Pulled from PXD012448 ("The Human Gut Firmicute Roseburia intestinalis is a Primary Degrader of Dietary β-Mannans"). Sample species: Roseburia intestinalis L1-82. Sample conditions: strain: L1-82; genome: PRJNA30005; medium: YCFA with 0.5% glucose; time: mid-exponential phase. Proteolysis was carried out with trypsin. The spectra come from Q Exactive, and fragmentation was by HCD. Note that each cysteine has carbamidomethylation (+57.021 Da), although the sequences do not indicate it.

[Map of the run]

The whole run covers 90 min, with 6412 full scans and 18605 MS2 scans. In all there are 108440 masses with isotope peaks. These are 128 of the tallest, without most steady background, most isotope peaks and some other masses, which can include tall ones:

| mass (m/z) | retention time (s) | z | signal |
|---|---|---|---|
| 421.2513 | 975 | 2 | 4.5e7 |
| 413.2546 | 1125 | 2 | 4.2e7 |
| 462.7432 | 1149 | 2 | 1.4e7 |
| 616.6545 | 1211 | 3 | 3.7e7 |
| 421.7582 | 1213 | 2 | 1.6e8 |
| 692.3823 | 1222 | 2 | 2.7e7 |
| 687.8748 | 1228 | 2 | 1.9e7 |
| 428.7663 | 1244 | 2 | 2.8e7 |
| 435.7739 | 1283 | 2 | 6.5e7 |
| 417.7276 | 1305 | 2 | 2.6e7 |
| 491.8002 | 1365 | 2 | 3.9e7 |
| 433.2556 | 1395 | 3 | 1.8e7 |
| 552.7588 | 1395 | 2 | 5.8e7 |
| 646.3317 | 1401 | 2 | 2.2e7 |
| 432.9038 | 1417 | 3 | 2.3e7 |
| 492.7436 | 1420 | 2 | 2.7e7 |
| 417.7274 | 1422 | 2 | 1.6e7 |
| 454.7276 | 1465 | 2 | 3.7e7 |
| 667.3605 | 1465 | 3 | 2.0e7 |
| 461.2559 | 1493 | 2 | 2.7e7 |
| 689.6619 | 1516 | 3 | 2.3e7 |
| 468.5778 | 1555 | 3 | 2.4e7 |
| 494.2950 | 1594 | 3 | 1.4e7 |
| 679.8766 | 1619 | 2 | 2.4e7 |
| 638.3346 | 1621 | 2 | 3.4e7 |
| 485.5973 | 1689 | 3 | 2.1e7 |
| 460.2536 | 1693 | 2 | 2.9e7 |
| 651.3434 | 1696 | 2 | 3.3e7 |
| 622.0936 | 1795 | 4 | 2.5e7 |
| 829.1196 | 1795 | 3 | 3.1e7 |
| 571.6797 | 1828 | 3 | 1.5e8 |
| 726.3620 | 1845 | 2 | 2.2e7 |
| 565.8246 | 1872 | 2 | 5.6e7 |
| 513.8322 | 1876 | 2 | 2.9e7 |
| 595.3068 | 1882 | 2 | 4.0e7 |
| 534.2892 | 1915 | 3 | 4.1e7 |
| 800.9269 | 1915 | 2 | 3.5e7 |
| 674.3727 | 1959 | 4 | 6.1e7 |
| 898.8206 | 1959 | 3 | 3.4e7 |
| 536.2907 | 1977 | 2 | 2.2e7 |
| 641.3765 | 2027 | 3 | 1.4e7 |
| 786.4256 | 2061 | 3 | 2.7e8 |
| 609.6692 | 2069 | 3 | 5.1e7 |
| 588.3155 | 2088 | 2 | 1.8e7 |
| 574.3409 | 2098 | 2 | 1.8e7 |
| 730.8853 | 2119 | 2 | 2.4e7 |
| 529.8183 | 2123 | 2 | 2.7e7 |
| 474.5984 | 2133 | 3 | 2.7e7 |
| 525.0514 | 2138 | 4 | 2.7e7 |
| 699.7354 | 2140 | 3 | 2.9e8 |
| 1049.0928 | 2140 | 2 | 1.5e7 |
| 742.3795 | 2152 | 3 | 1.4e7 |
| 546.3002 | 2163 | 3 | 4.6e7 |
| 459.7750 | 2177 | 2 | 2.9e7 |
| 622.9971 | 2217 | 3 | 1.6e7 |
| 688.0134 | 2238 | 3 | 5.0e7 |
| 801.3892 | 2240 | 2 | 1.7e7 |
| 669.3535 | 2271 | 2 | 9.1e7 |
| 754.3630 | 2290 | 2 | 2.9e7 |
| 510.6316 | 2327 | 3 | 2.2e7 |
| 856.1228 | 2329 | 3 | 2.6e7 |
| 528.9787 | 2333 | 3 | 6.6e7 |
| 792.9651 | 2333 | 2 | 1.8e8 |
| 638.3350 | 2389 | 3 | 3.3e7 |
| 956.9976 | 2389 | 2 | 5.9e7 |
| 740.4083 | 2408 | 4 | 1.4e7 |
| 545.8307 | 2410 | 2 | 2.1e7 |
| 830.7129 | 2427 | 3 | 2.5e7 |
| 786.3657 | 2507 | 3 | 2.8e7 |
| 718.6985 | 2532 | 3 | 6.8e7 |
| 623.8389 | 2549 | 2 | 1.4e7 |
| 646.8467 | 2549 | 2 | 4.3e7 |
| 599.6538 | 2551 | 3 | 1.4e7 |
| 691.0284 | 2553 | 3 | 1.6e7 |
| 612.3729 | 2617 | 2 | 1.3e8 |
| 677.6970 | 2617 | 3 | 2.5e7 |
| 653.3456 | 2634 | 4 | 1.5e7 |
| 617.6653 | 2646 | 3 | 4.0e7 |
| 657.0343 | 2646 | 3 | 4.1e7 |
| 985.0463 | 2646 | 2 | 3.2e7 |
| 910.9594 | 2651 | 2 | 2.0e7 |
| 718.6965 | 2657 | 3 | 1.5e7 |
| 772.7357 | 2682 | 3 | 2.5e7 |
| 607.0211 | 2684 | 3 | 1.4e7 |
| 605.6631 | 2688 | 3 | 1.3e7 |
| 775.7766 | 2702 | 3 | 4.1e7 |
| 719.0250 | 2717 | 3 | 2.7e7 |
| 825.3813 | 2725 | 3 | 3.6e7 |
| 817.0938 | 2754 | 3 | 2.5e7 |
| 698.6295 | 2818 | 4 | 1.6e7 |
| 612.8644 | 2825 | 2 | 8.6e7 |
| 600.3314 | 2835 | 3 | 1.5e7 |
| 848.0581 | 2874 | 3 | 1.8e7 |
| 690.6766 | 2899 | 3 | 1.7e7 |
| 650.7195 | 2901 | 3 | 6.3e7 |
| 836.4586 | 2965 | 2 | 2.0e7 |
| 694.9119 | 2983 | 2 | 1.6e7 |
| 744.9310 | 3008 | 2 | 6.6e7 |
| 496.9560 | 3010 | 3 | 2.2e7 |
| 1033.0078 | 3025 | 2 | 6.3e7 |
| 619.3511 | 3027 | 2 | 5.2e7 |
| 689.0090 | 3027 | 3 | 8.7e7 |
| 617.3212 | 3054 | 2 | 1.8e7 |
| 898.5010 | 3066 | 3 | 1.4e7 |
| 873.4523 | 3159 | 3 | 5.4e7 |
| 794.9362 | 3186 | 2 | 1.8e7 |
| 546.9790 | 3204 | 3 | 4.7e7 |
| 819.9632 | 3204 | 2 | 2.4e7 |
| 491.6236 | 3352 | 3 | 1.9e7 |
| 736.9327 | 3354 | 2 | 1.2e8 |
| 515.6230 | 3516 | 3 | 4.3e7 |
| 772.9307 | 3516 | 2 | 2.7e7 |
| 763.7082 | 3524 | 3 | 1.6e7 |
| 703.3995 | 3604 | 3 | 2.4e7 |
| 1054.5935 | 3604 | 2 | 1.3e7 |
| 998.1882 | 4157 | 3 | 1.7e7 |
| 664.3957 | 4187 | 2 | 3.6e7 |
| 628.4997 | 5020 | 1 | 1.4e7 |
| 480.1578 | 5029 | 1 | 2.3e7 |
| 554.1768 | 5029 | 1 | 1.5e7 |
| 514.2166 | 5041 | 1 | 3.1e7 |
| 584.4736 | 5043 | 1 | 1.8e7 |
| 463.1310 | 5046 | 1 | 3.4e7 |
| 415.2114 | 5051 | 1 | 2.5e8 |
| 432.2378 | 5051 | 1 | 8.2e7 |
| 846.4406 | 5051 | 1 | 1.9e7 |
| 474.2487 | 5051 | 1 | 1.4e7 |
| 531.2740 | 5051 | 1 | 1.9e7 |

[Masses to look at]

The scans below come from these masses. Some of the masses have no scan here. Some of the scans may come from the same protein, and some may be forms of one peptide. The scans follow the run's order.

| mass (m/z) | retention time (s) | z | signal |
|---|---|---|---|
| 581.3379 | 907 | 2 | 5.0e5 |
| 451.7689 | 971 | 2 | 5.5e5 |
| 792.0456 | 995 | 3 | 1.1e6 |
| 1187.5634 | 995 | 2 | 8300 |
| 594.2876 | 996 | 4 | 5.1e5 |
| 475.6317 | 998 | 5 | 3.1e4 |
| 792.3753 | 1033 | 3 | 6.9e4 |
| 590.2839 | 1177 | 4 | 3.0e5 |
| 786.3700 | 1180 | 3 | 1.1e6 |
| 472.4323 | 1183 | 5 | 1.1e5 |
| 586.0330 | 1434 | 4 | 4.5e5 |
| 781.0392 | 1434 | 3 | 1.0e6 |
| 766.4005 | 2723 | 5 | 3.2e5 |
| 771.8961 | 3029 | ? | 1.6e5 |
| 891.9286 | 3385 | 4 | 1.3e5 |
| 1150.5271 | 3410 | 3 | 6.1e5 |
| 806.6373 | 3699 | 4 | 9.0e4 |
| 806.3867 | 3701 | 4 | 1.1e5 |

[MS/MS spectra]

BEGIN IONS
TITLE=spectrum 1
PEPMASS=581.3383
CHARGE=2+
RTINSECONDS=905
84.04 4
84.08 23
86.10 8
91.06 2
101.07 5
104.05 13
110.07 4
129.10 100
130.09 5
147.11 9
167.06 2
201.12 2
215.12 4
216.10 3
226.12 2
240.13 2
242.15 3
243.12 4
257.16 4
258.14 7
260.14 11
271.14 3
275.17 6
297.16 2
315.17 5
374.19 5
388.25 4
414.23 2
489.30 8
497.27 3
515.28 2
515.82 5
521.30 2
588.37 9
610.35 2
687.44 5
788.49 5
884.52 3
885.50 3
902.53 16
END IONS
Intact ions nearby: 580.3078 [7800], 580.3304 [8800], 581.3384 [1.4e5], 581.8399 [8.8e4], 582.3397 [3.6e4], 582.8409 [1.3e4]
Proposed sequence: MKNTVVTLQK
Match confidence: very high
Competing matches: none
Protein: 3-methyl-2-oxobutanoate hydroxymethyltransferase (panB, C7GCJ1)
Ion assignments:
84.04	immonium Q-NH3
84.08	immonium K-NH3
86.10	immonium L/I
101.07	immonium Q
104.05	immonium M
129.10	y1-H2O
130.09	y1-NH3
147.11	y1
201.12	int TV
216.10	int NT
242.15	int LQ
243.12	b2-NH3
257.16	y2-H2O
258.14	y2-NH3
260.14	b2
275.17	y2
297.16	int NTV-H2O
315.17	int NTV
374.19	b3
388.25	y3
414.23	int NTVV
489.30	y4
515.82	y9^2+
588.37	y5
687.44	y6
788.49	y7
884.52	y8-H2O
885.50	y8-NH3
902.53	y8

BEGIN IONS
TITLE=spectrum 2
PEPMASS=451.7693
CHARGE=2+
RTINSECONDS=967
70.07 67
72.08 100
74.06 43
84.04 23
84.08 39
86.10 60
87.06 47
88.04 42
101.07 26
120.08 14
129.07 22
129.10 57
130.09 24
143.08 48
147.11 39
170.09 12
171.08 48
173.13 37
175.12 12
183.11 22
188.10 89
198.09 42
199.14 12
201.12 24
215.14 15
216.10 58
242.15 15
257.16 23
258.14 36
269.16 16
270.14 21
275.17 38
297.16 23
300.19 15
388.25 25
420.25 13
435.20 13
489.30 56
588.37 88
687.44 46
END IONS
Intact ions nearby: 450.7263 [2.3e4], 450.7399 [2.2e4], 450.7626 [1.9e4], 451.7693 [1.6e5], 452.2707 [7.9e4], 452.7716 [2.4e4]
Relative to scan 1, the neutral mass is about 259.14 Da lighter. Recurring here: scan 1's y1, y2, y3, y4, y5 and y6.
Proposed sequence: NTVVTLQK
Match confidence: very high
Competing matches: none
Protein: 3-methyl-2-oxobutanoate hydroxymethyltransferase (panB, C7GCJ1)
Ion assignments:
72.08	immonium V
74.06	immonium T
84.04	immonium Q-NH3
84.08	immonium K-NH3
86.10	immonium L/I
87.06	a1
101.07	immonium Q
129.10	y1-H2O
130.09	y1-NH3
147.11	y1
173.13	int TV-CO
183.11	int TV-H2O
188.10	a2
198.09	b2-H2O
199.14	int VV
201.12	int TV
215.14	int TL
216.10	b2
242.15	int LQ
257.16	y2-H2O
258.14	y2-NH3
275.17	y2
297.16	b3-H2O
300.19	int TVV
388.25	y3
489.30	y4
588.37	y5
687.44	y6

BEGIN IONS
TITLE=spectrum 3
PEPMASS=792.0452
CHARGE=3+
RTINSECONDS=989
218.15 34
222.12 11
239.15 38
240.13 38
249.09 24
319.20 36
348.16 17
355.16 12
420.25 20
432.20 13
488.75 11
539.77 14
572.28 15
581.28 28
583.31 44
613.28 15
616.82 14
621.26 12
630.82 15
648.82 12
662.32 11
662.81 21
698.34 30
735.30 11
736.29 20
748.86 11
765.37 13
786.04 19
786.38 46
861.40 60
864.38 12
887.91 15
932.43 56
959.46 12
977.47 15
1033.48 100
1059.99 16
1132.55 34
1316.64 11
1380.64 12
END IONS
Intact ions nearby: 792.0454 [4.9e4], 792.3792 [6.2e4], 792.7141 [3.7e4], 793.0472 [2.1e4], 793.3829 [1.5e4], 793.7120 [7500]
Proposed sequence: QKDEHDKITM(+15.99)VTAYDYTTAK
Match confidence: very high
Competing matches: none
Protein: 3-methyl-2-oxobutanoate hydroxymethyltransferase (panB, C7GCJ1)
Ion assignments:
218.15	y2
239.15	b2-H2O
240.13	b2-NH3
249.09	int TM(+15.99)
319.20	y3
348.16	int TM(+15.99)V
355.16	b3-NH3
420.25	y4
432.20	b7-H2O^2+
488.75	b8-H2O^2+
539.77	b9-NH3^2+
583.31	y5
613.28	b10-NH3^2+
621.26	b5-NH3
662.32	b11-H2O^2+
662.81	b11-NH3^2+
698.34	y6
735.30	b6-H2O
736.29	b6-NH3
748.86	b13-NH3^2+
786.04	prec-H2O^3+
786.38	prec-NH3^3+
861.40	y7
864.38	b7-NH3
887.91	b15-NH3^2+
932.43	y8
977.47	b8-NH3
1033.48	y9
1132.55	y10
1316.64	y12-CH4SO
1380.64	y12

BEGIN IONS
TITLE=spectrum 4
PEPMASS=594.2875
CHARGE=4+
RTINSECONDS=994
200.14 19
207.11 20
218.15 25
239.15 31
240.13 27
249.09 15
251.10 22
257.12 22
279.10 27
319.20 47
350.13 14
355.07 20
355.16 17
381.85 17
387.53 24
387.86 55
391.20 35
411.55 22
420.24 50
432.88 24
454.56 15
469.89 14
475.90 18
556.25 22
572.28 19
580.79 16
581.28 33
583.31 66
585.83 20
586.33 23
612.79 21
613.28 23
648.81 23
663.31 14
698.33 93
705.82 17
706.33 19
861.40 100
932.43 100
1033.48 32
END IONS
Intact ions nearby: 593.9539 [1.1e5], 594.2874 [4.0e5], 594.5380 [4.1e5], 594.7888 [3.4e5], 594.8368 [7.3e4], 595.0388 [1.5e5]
Same neutral mass as scan 3, in a different charge state and at about the same time. Shared peaks include that scan's y2, y3, y4, y5, y6, y7, y8 and y9.
Proposed sequence: QKDEHDKITM(+15.99)VTAYDYTTAK
Match confidence: high
Competing matches: none
Protein: 3-methyl-2-oxobutanoate hydroxymethyltransferase (panB, C7GCJ1)
Ion assignments:
200.14	y2-H2O
218.15	y2
239.15	b2-H2O
240.13	b2-NH3
249.09	int TM(+15.99)
251.10	int YD-CO
279.10	int YD
319.20	y3
350.13	int AYD
355.16	b3-NH3
420.24	y4
583.31	y5
612.79	b10-H2O^2+
613.28	b10-NH3^2+
698.33	y6
861.40	y7
932.43	y8
1033.48	y9

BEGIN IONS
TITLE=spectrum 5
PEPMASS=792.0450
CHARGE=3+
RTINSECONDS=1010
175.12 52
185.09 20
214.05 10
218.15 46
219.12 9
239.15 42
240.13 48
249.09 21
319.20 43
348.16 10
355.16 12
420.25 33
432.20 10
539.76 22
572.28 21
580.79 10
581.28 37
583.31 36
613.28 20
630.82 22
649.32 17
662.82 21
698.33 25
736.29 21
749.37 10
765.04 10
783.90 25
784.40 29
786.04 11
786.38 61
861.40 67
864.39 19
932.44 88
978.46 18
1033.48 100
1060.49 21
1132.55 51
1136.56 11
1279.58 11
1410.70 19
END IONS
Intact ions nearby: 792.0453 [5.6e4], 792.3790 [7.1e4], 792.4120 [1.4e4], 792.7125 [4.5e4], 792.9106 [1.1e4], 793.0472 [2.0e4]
The same precursor as scan 3 and at about the same time. Shared peaks include that scan's y3, y4, y5, y6, y7, y8, y9 and y10.
Proposed sequence: QKDEHDKITM(+15.99)VTAYDYTTAK
Match confidence: very high
Competing matches: none
Protein: 3-methyl-2-oxobutanoate hydroxymethyltransferase (panB, C7GCJ1)
Ion assignments:
218.15	y2
239.15	b2-H2O
240.13	b2-NH3
249.09	int TM(+15.99)
319.20	y3
348.16	int TM(+15.99)V
355.16	b3-NH3
420.25	y4
432.20	b7-H2O^2+
539.76	b9-NH3^2+
583.31	y5
613.28	b10-NH3^2+
662.82	b11-NH3^2+
698.33	y6
736.29	b6-NH3
786.04	prec-H2O^3+
786.38	prec-NH3^3+
861.40	y7
864.39	b7-NH3
932.44	y8
1033.48	y9
1132.55	y10
1279.58	y11

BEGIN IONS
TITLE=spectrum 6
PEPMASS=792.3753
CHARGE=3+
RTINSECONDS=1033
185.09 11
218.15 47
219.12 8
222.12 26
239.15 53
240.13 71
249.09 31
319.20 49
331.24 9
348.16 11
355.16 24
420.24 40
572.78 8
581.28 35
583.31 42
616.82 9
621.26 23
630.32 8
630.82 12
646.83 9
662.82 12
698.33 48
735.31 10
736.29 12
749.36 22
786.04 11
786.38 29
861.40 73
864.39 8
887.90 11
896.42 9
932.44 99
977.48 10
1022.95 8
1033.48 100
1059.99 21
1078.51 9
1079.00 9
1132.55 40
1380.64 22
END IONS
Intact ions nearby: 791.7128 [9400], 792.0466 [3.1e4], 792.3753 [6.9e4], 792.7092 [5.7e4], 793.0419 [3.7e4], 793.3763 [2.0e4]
Proposed sequence: QKDEHDKITM(+15.99)VTAYDYTTAK isolated at M+1
Match confidence: low
Competing matches: Q(+0.98)KDEHDKITM(+15.99)VTAYDYTTAK [very low]
Protein: 3-methyl-2-oxobutanoate hydroxymethyltransferase (panB, C7GCJ1)
Ion assignments (top candidate):
218.15	y2
239.15	b2-H2O
240.13	b2-NH3
249.09	int TM(+15.99)
319.20	y3
348.16	int TM(+15.99)V
355.16	b3-NH3
420.24	y4
583.31	y5
621.26	b5-NH3
662.82	b11-NH3^2+
698.33	y6
735.31	b6-H2O
736.29	b6-NH3
749.36	y19^3+
786.04	prec-H2O^3+
786.38	prec-NH3^3+
861.40	y7
864.39	b7-NH3
887.90	b15-NH3^2+
896.42	b15^2+
932.44	y8
977.48	b8-NH3
1033.48	y9
1078.51	b9-NH3
1079.00	b18^2+
1132.55	y10
1380.64	y12

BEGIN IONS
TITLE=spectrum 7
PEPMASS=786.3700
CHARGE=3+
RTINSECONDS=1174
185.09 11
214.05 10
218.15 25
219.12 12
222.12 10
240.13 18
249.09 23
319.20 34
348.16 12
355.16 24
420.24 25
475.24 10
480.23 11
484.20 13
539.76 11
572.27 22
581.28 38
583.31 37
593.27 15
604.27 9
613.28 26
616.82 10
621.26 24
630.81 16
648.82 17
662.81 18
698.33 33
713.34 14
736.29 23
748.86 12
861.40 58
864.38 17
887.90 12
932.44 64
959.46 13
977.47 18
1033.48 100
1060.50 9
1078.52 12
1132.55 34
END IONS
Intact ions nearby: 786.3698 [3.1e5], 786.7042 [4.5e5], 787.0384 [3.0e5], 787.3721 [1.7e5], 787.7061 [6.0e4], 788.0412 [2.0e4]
Against scan 5, this peptide measures about 17.03 Da lighter. Shared peaks include scan 5's y3, y4, y5, y6, y7, y8, y9 and y10.
Proposed sequence: (-17.03)-QKDEHDKITM(+15.99)VTAYDYTTAK
Match confidence: very high
Competing matches: none
Protein: 3-methyl-2-oxobutanoate hydroxymethyltransferase (panB, C7GCJ1)
Ion assignments:
218.15	y2
222.12	b2-H2O
240.13	b2
249.09	int TM(+15.99)
319.20	y3
348.16	int TM(+15.99)V
355.16	b3
420.24	y4
480.23	b8-H2O^2+
484.20	b4
539.76	b9^2+
583.31	y5
593.27	a5
604.27	b10-H2O^2+
613.28	b10^2+
621.26	b5
662.81	b11^2+
698.33	y6
713.34	b12^2+
736.29	b6
748.86	b13^2+
861.40	y7
864.38	b7
887.90	b15^2+
932.44	y8
959.46	b8-H2O
977.47	b8
1033.48	y9
1060.50	b9-H2O
1078.52	b9
1132.55	y10

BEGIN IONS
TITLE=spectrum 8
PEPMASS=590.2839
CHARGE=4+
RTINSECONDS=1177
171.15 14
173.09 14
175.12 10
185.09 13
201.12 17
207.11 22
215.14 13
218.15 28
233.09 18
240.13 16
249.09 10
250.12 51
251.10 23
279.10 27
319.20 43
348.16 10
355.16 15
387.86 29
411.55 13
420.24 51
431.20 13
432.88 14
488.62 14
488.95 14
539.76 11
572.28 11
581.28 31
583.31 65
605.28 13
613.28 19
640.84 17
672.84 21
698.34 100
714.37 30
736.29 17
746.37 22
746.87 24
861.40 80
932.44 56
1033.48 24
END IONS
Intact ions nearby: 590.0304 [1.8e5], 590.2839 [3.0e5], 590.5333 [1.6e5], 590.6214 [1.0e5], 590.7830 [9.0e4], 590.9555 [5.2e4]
Compared with scan 5, this peptide measures about 16.01 Da lighter. Shared peaks include that scan's y2, y3, y4, y5, y6, y7, y8 and y9.
Proposed sequence: QKDEHDKITMVTAYDYTTAK
Match confidence: high
Competing matches: none
Protein: 3-methyl-2-oxobutanoate hydroxymethyltransferase (panB, C7GCJ1)
Ion assignments:
173.09	int TA
201.12	y2-NH3
215.14	int IT
218.15	y2
240.13	b2-NH3
251.10	int YD-CO
279.10	int YD
319.20	y3
355.16	b3-NH3
420.24	y4
431.20	y7^2+
539.76	b9-NH3^2+
583.31	y5
605.28	b10-NH3^2+
698.34	y6
736.29	b6-NH3
861.40	y7
932.44	y8
1033.48	y9

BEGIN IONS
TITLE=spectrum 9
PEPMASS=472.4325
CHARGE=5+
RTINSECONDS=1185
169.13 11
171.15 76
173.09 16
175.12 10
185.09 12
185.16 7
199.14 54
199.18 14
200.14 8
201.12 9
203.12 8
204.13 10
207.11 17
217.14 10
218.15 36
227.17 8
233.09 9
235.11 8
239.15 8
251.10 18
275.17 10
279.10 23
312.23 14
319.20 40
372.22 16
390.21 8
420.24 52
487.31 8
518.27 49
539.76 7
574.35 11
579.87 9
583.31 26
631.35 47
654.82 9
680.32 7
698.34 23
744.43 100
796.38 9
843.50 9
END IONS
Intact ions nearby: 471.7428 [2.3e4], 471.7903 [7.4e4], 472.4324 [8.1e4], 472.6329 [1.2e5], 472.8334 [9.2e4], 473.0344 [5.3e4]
The same neutral mass as scan 8, in a different charge state and at about the same time. The peaks in common include that scan's y2, y3, y4, y5 and y6.
Proposed sequence: QKDEHDKITMVTAYDYTTAK
Match confidence: high
Competing matches: none
Protein: 3-methyl-2-oxobutanoate hydroxymethyltransferase (panB, C7GCJ1)
Ion assignments:
200.14	y2-H2O
201.12	y2-NH3
218.15	y2
239.15	b2-H2O
319.20	y3
420.24	y4
539.76	b9-NH3^2+
583.31	y5
654.82	b11-NH3^2+
680.32	y6-H2O
698.34	y6

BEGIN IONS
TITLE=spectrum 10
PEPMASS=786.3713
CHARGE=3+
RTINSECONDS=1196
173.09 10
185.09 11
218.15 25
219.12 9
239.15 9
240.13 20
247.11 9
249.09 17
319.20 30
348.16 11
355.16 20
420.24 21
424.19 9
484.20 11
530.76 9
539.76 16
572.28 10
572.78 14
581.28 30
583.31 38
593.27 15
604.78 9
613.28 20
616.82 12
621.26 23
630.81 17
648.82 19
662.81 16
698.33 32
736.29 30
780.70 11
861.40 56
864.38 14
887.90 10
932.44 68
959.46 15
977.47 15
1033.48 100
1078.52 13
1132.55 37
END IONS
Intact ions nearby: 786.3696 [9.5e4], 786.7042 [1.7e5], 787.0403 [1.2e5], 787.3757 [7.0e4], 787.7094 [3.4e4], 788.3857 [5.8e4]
The same precursor as scan 7 and at about the same time. The peaks in common include that scan's y3, y4, y5, y6, y7, y8, y9 and y10.
Proposed sequence: (-17.03)-QKDEHDKITM(+15.99)VTAYDYTTAK
Match confidence: very high
Competing matches: none
Protein: 3-methyl-2-oxobutanoate hydroxymethyltransferase (panB, C7GCJ1)
Ion assignments:
173.09	int TA
218.15	y2
219.12	int M(+15.99)V-CO
240.13	b2
247.11	int M(+15.99)V
249.09	int TM(+15.99)
319.20	y3
348.16	int TM(+15.99)V
355.16	b3
420.24	y4
484.20	b4
530.76	b9-H2O^2+
539.76	b9^2+
583.31	y5
593.27	a5
613.28	b10^2+
621.26	b5
662.81	b11^2+
698.33	y6
736.29	b6
780.70	prec-NH3^3+
861.40	y7
864.38	b7
887.90	b15^2+
932.44	y8
959.46	b8-H2O
977.47	b8
1033.48	y9
1078.52	b9
1132.55	y10

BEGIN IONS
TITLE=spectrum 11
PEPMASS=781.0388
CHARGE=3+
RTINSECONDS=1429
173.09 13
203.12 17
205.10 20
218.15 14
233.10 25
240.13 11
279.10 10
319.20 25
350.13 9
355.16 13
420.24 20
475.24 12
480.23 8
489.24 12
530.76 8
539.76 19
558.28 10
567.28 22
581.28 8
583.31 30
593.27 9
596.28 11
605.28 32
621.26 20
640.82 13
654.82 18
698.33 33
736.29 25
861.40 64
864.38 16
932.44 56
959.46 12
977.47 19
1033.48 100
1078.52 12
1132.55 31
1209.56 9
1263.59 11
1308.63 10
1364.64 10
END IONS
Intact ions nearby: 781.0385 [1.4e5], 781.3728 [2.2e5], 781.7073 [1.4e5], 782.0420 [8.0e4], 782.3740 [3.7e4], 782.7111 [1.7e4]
Relative to scan 7, this peptide measures about 15.99 Da lighter. Recurring here: that scan's y3, y4, y5, y6, y7, y8, y9 and y10. Moved by the same mass, divided by the ion's charge: that scan's b10^2+ to 605.28, b11^2+ to 654.82.
Proposed sequence: (-17.03)-QKDEHDKITMVTAYDYTTAK
Match confidence: very high
Competing matches: none
Protein: 3-methyl-2-oxobutanoate hydroxymethyltransferase (panB, C7GCJ1)
Ion assignments:
173.09	int TA
205.10	int TM-CO
218.15	y2
233.10	int TM
240.13	b2
279.10	int YD
319.20	y3
350.13	int AYD
355.16	b3
420.24	y4
480.23	b8-H2O^2+
489.24	b8^2+
530.76	b9-H2O^2+
539.76	b9^2+
583.31	y5
593.27	a5
596.28	b10-H2O^2+
605.28	b10^2+
621.26	b5
654.82	b11^2+
698.33	y6
736.29	b6
861.40	y7
864.38	b7
932.44	y8
959.46	b8-H2O
977.47	b8
1033.48	y9
1078.52	b9
1132.55	y10
1209.56	b10
1263.59	y11
1308.63	b11
1364.64	y12

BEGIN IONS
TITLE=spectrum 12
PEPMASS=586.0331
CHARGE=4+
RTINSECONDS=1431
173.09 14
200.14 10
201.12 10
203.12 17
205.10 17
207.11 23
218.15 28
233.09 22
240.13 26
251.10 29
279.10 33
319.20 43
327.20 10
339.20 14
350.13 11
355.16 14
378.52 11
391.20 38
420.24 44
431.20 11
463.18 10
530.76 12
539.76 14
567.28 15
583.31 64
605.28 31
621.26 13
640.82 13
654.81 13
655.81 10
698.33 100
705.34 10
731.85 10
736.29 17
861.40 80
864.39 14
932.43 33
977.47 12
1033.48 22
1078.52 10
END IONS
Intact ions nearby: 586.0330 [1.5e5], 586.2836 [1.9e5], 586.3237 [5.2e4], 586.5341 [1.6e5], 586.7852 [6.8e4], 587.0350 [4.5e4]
The same neutral mass as scan 11, in a different charge state and at about the same time. Recurring here: that scan's y2, y3, y4, y5, y6, y7, y8 and y9.
Proposed sequence: (-17.03)-QKDEHDKITMVTAYDYTTAK
Match confidence: very high
Competing matches: none
Protein: 3-methyl-2-oxobutanoate hydroxymethyltransferase (panB, C7GCJ1)
Ion assignments:
173.09	int TA
200.14	y2-H2O
201.12	y2-NH3
205.10	int TM-CO
218.15	y2
233.09	int TM
240.13	b2
251.10	int YD-CO
279.10	int YD
319.20	y3
350.13	int AYD
355.16	b3
420.24	y4
431.20	y7^2+
530.76	b9-H2O^2+
539.76	b9^2+
583.31	y5
605.28	b10^2+
621.26	b5
654.81	b11^2+
698.33	y6
705.34	b12^2+
731.85	b13-H2O^2+
736.29	b6
861.40	y7
864.39	b7
932.43	y8
977.47	b8
1033.48	y9
1078.52	b9

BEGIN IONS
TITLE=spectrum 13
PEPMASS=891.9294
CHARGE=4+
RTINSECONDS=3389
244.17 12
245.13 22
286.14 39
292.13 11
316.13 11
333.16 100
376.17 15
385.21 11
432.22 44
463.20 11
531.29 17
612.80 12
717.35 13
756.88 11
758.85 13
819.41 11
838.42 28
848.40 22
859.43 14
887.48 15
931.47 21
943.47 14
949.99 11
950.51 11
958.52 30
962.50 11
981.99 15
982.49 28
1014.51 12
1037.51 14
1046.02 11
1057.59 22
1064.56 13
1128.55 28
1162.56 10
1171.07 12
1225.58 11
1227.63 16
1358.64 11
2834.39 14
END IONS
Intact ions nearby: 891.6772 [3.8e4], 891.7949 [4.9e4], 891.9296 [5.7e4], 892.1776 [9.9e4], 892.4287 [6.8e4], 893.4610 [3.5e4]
Proposed sequence: NAFVVADMPFMSYQTSVYDAVVNAGHLM(+15.99)KEGR isolated at M+1
Match confidence: high
Competing matches: none
Protein: 3-methyl-2-oxobutanoate hydroxymethyltransferase (panB, C7GCJ1)
Ion assignments:
245.13	int PF
286.14	int VAD
292.13	int YQ
316.13	b3-NH3
333.16	b3
376.17	int MPF
385.21	int VVAD
432.22	b4
463.20	int PFMS
531.29	b5
717.35	b7
756.88	y14^2+
838.42	y15^2+
848.40	b8
931.47	y17^2+
943.47	y8
949.99	y18-CH4SO^2+
950.51	y9-CH4SO
981.99	y18^2+
982.49	y18^2+ isotope
1014.51	y9
1037.51	y19-NH3^2+
1046.02	y19^2+
1064.56	y10-CH4SO
1128.55	y10
1162.56	y21-NH3^2+
1171.07	y21^2+
1227.63	y11
1358.64	y24^2+

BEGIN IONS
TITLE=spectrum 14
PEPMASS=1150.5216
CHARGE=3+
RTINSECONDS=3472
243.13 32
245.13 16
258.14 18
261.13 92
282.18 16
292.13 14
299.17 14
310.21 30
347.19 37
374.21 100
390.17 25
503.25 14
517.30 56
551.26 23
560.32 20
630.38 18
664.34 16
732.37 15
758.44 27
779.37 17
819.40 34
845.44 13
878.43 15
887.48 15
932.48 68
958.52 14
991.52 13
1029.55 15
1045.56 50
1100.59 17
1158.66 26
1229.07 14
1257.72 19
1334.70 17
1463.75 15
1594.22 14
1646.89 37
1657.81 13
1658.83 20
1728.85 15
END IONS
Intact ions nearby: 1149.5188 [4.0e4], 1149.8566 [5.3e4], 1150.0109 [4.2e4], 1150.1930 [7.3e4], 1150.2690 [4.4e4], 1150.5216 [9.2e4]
Proposed sequence: unidentified
A peptide near this m/z would explain some peaks: M(+15.99)LLEEETECFCFLAGHESFAAAEGAIGIAEK/3 at m/z 1149.53, with b2 261.13, y3 347.19, b3 374.21, b4 503.25, y5 517.30, y6 630.38, y8 758.44, y9 887.48, y10 958.52, y11 1029.55, y12 1100.59, y14 1334.70, y17 1657.81, y18 1728.85

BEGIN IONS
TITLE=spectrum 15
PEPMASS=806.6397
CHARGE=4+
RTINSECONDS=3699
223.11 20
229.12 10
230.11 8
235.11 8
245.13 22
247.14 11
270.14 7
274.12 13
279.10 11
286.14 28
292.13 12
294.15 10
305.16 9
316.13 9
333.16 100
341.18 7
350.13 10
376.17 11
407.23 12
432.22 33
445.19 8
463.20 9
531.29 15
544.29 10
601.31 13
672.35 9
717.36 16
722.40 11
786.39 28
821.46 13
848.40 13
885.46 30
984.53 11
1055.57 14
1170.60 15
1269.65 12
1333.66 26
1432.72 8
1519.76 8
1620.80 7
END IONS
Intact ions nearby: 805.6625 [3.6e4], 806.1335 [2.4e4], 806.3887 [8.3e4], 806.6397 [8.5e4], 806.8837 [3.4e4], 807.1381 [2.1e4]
Proposed sequence: NAFVVADMPFMSYQTSVYDAVVNAGHLM(+15.99)K isolated at M+2
Match confidence: very high
Competing matches: none
Protein: 3-methyl-2-oxobutanoate hydroxymethyltransferase (panB, C7GCJ1)
Ion assignments:
230.11	int QT
245.13	int PF
247.14	int FV
279.10	int YD
286.14	int VAD
292.13	int YQ
294.15	y2
305.16	a3
316.13	b3-NH3
333.16	b3
350.13	int YDA
376.17	int MPF
407.23	y3
432.22	b4
463.20	int PFMS
531.29	b5
544.29	y4
601.31	y5
672.35	y6
717.36	b7
722.40	y7-CH4SO
786.39	y7
821.46	y8-CH4SO
848.40	b8
885.46	y8
984.53	y9
1055.57	y10
1170.60	y11
1269.65	y12-CH4SO
1333.66	y12
1432.72	y13
1519.76	y14
1620.80	y15

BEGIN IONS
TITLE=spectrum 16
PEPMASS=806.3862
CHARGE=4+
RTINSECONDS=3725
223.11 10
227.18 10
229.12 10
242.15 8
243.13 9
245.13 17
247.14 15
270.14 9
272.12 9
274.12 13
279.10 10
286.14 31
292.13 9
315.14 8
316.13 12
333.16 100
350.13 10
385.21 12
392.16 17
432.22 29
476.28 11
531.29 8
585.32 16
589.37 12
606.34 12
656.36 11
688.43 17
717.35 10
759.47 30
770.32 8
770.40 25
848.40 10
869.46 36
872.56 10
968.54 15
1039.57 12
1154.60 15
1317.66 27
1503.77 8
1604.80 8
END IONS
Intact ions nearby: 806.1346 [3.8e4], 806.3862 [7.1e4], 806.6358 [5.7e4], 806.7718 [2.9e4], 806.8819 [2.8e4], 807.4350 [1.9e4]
Proposed sequence: NAFVVADMPFM(+15.99)SYQTSVYDAVVNAGHLMK isolated at M+1
Match confidence: high
Competing matches: none
Protein: 3-methyl-2-oxobutanoate hydroxymethyltransferase (panB, C7GCJ1)
Ion assignments:
245.13	int PF
247.14	int FV
279.10	int YD
286.14	int VAD
292.13	int YQ
315.14	b3-H2O
316.13	b3-NH3
333.16	b3
350.13	int YDA
385.21	int VVAD
392.16	int PFM(+15.99)
432.22	b4
531.29	b5
585.32	y5
656.36	y6
717.35	b7
770.32	int PFM(+15.99)SYQ
770.40	y7
848.40	b8
869.46	y8
968.54	y9
1039.57	y10
1154.60	y11
1317.66	y12
1503.77	y14
1604.80	y15

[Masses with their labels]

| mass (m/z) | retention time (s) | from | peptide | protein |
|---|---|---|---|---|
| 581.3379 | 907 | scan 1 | MKNTVVTLQK | panB |
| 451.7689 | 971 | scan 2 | NTVVTLQK | panB |
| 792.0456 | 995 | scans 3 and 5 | QKDEHDKITM(+15.99)VTAYDYTTAK | panB |
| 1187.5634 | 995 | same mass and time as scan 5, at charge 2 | QKDEHDKITM(+15.99)VTAYDYTTAK | panB |
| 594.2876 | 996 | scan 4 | QKDEHDKITM(+15.99)VTAYDYTTAK | panB |
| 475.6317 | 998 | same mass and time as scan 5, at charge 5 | QKDEHDKITM(+15.99)VTAYDYTTAK | panB |
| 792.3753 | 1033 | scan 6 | QKDEHDKITM(+15.99)VTAYDYTTAK isolated at M+1 (uncertain) | panB |
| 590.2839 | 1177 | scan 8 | QKDEHDKITMVTAYDYTTAK | panB |
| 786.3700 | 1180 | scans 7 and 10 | (-17.03)-QKDEHDKITM(+15.99)VTAYDYTTAK | panB |
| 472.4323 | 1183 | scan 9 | QKDEHDKITMVTAYDYTTAK | panB |
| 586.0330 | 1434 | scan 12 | (-17.03)-QKDEHDKITMVTAYDYTTAK | panB |
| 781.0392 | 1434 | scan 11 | (-17.03)-QKDEHDKITMVTAYDYTTAK | panB |
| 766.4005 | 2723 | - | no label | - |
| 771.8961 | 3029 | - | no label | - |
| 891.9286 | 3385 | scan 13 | NAFVVADMPFMSYQTSVYDAVVNAGHLM(+15.99)KEGR isolated at M+1 | panB |
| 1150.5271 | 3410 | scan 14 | no label | - |
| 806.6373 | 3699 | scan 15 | NAFVVADMPFMSYQTSVYDAVVNAGHLM(+15.99)K isolated at M+2 | panB |
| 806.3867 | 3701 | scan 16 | NAFVVADMPFM(+15.99)SYQTSVYDAVVNAGHLMK isolated at M+1 | panB |

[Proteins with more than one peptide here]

- Scans 1, 2, 3, 4, 5, 6, 7, 8, 9, 10, 11, 12, 13, 15 and 16: 5 peptides of 3-methyl-2-oxobutanoate hydroxymethyltransferase (panB, C7GCJ1). These scans cover residues 3-32 and 79-110 of its 277 residues.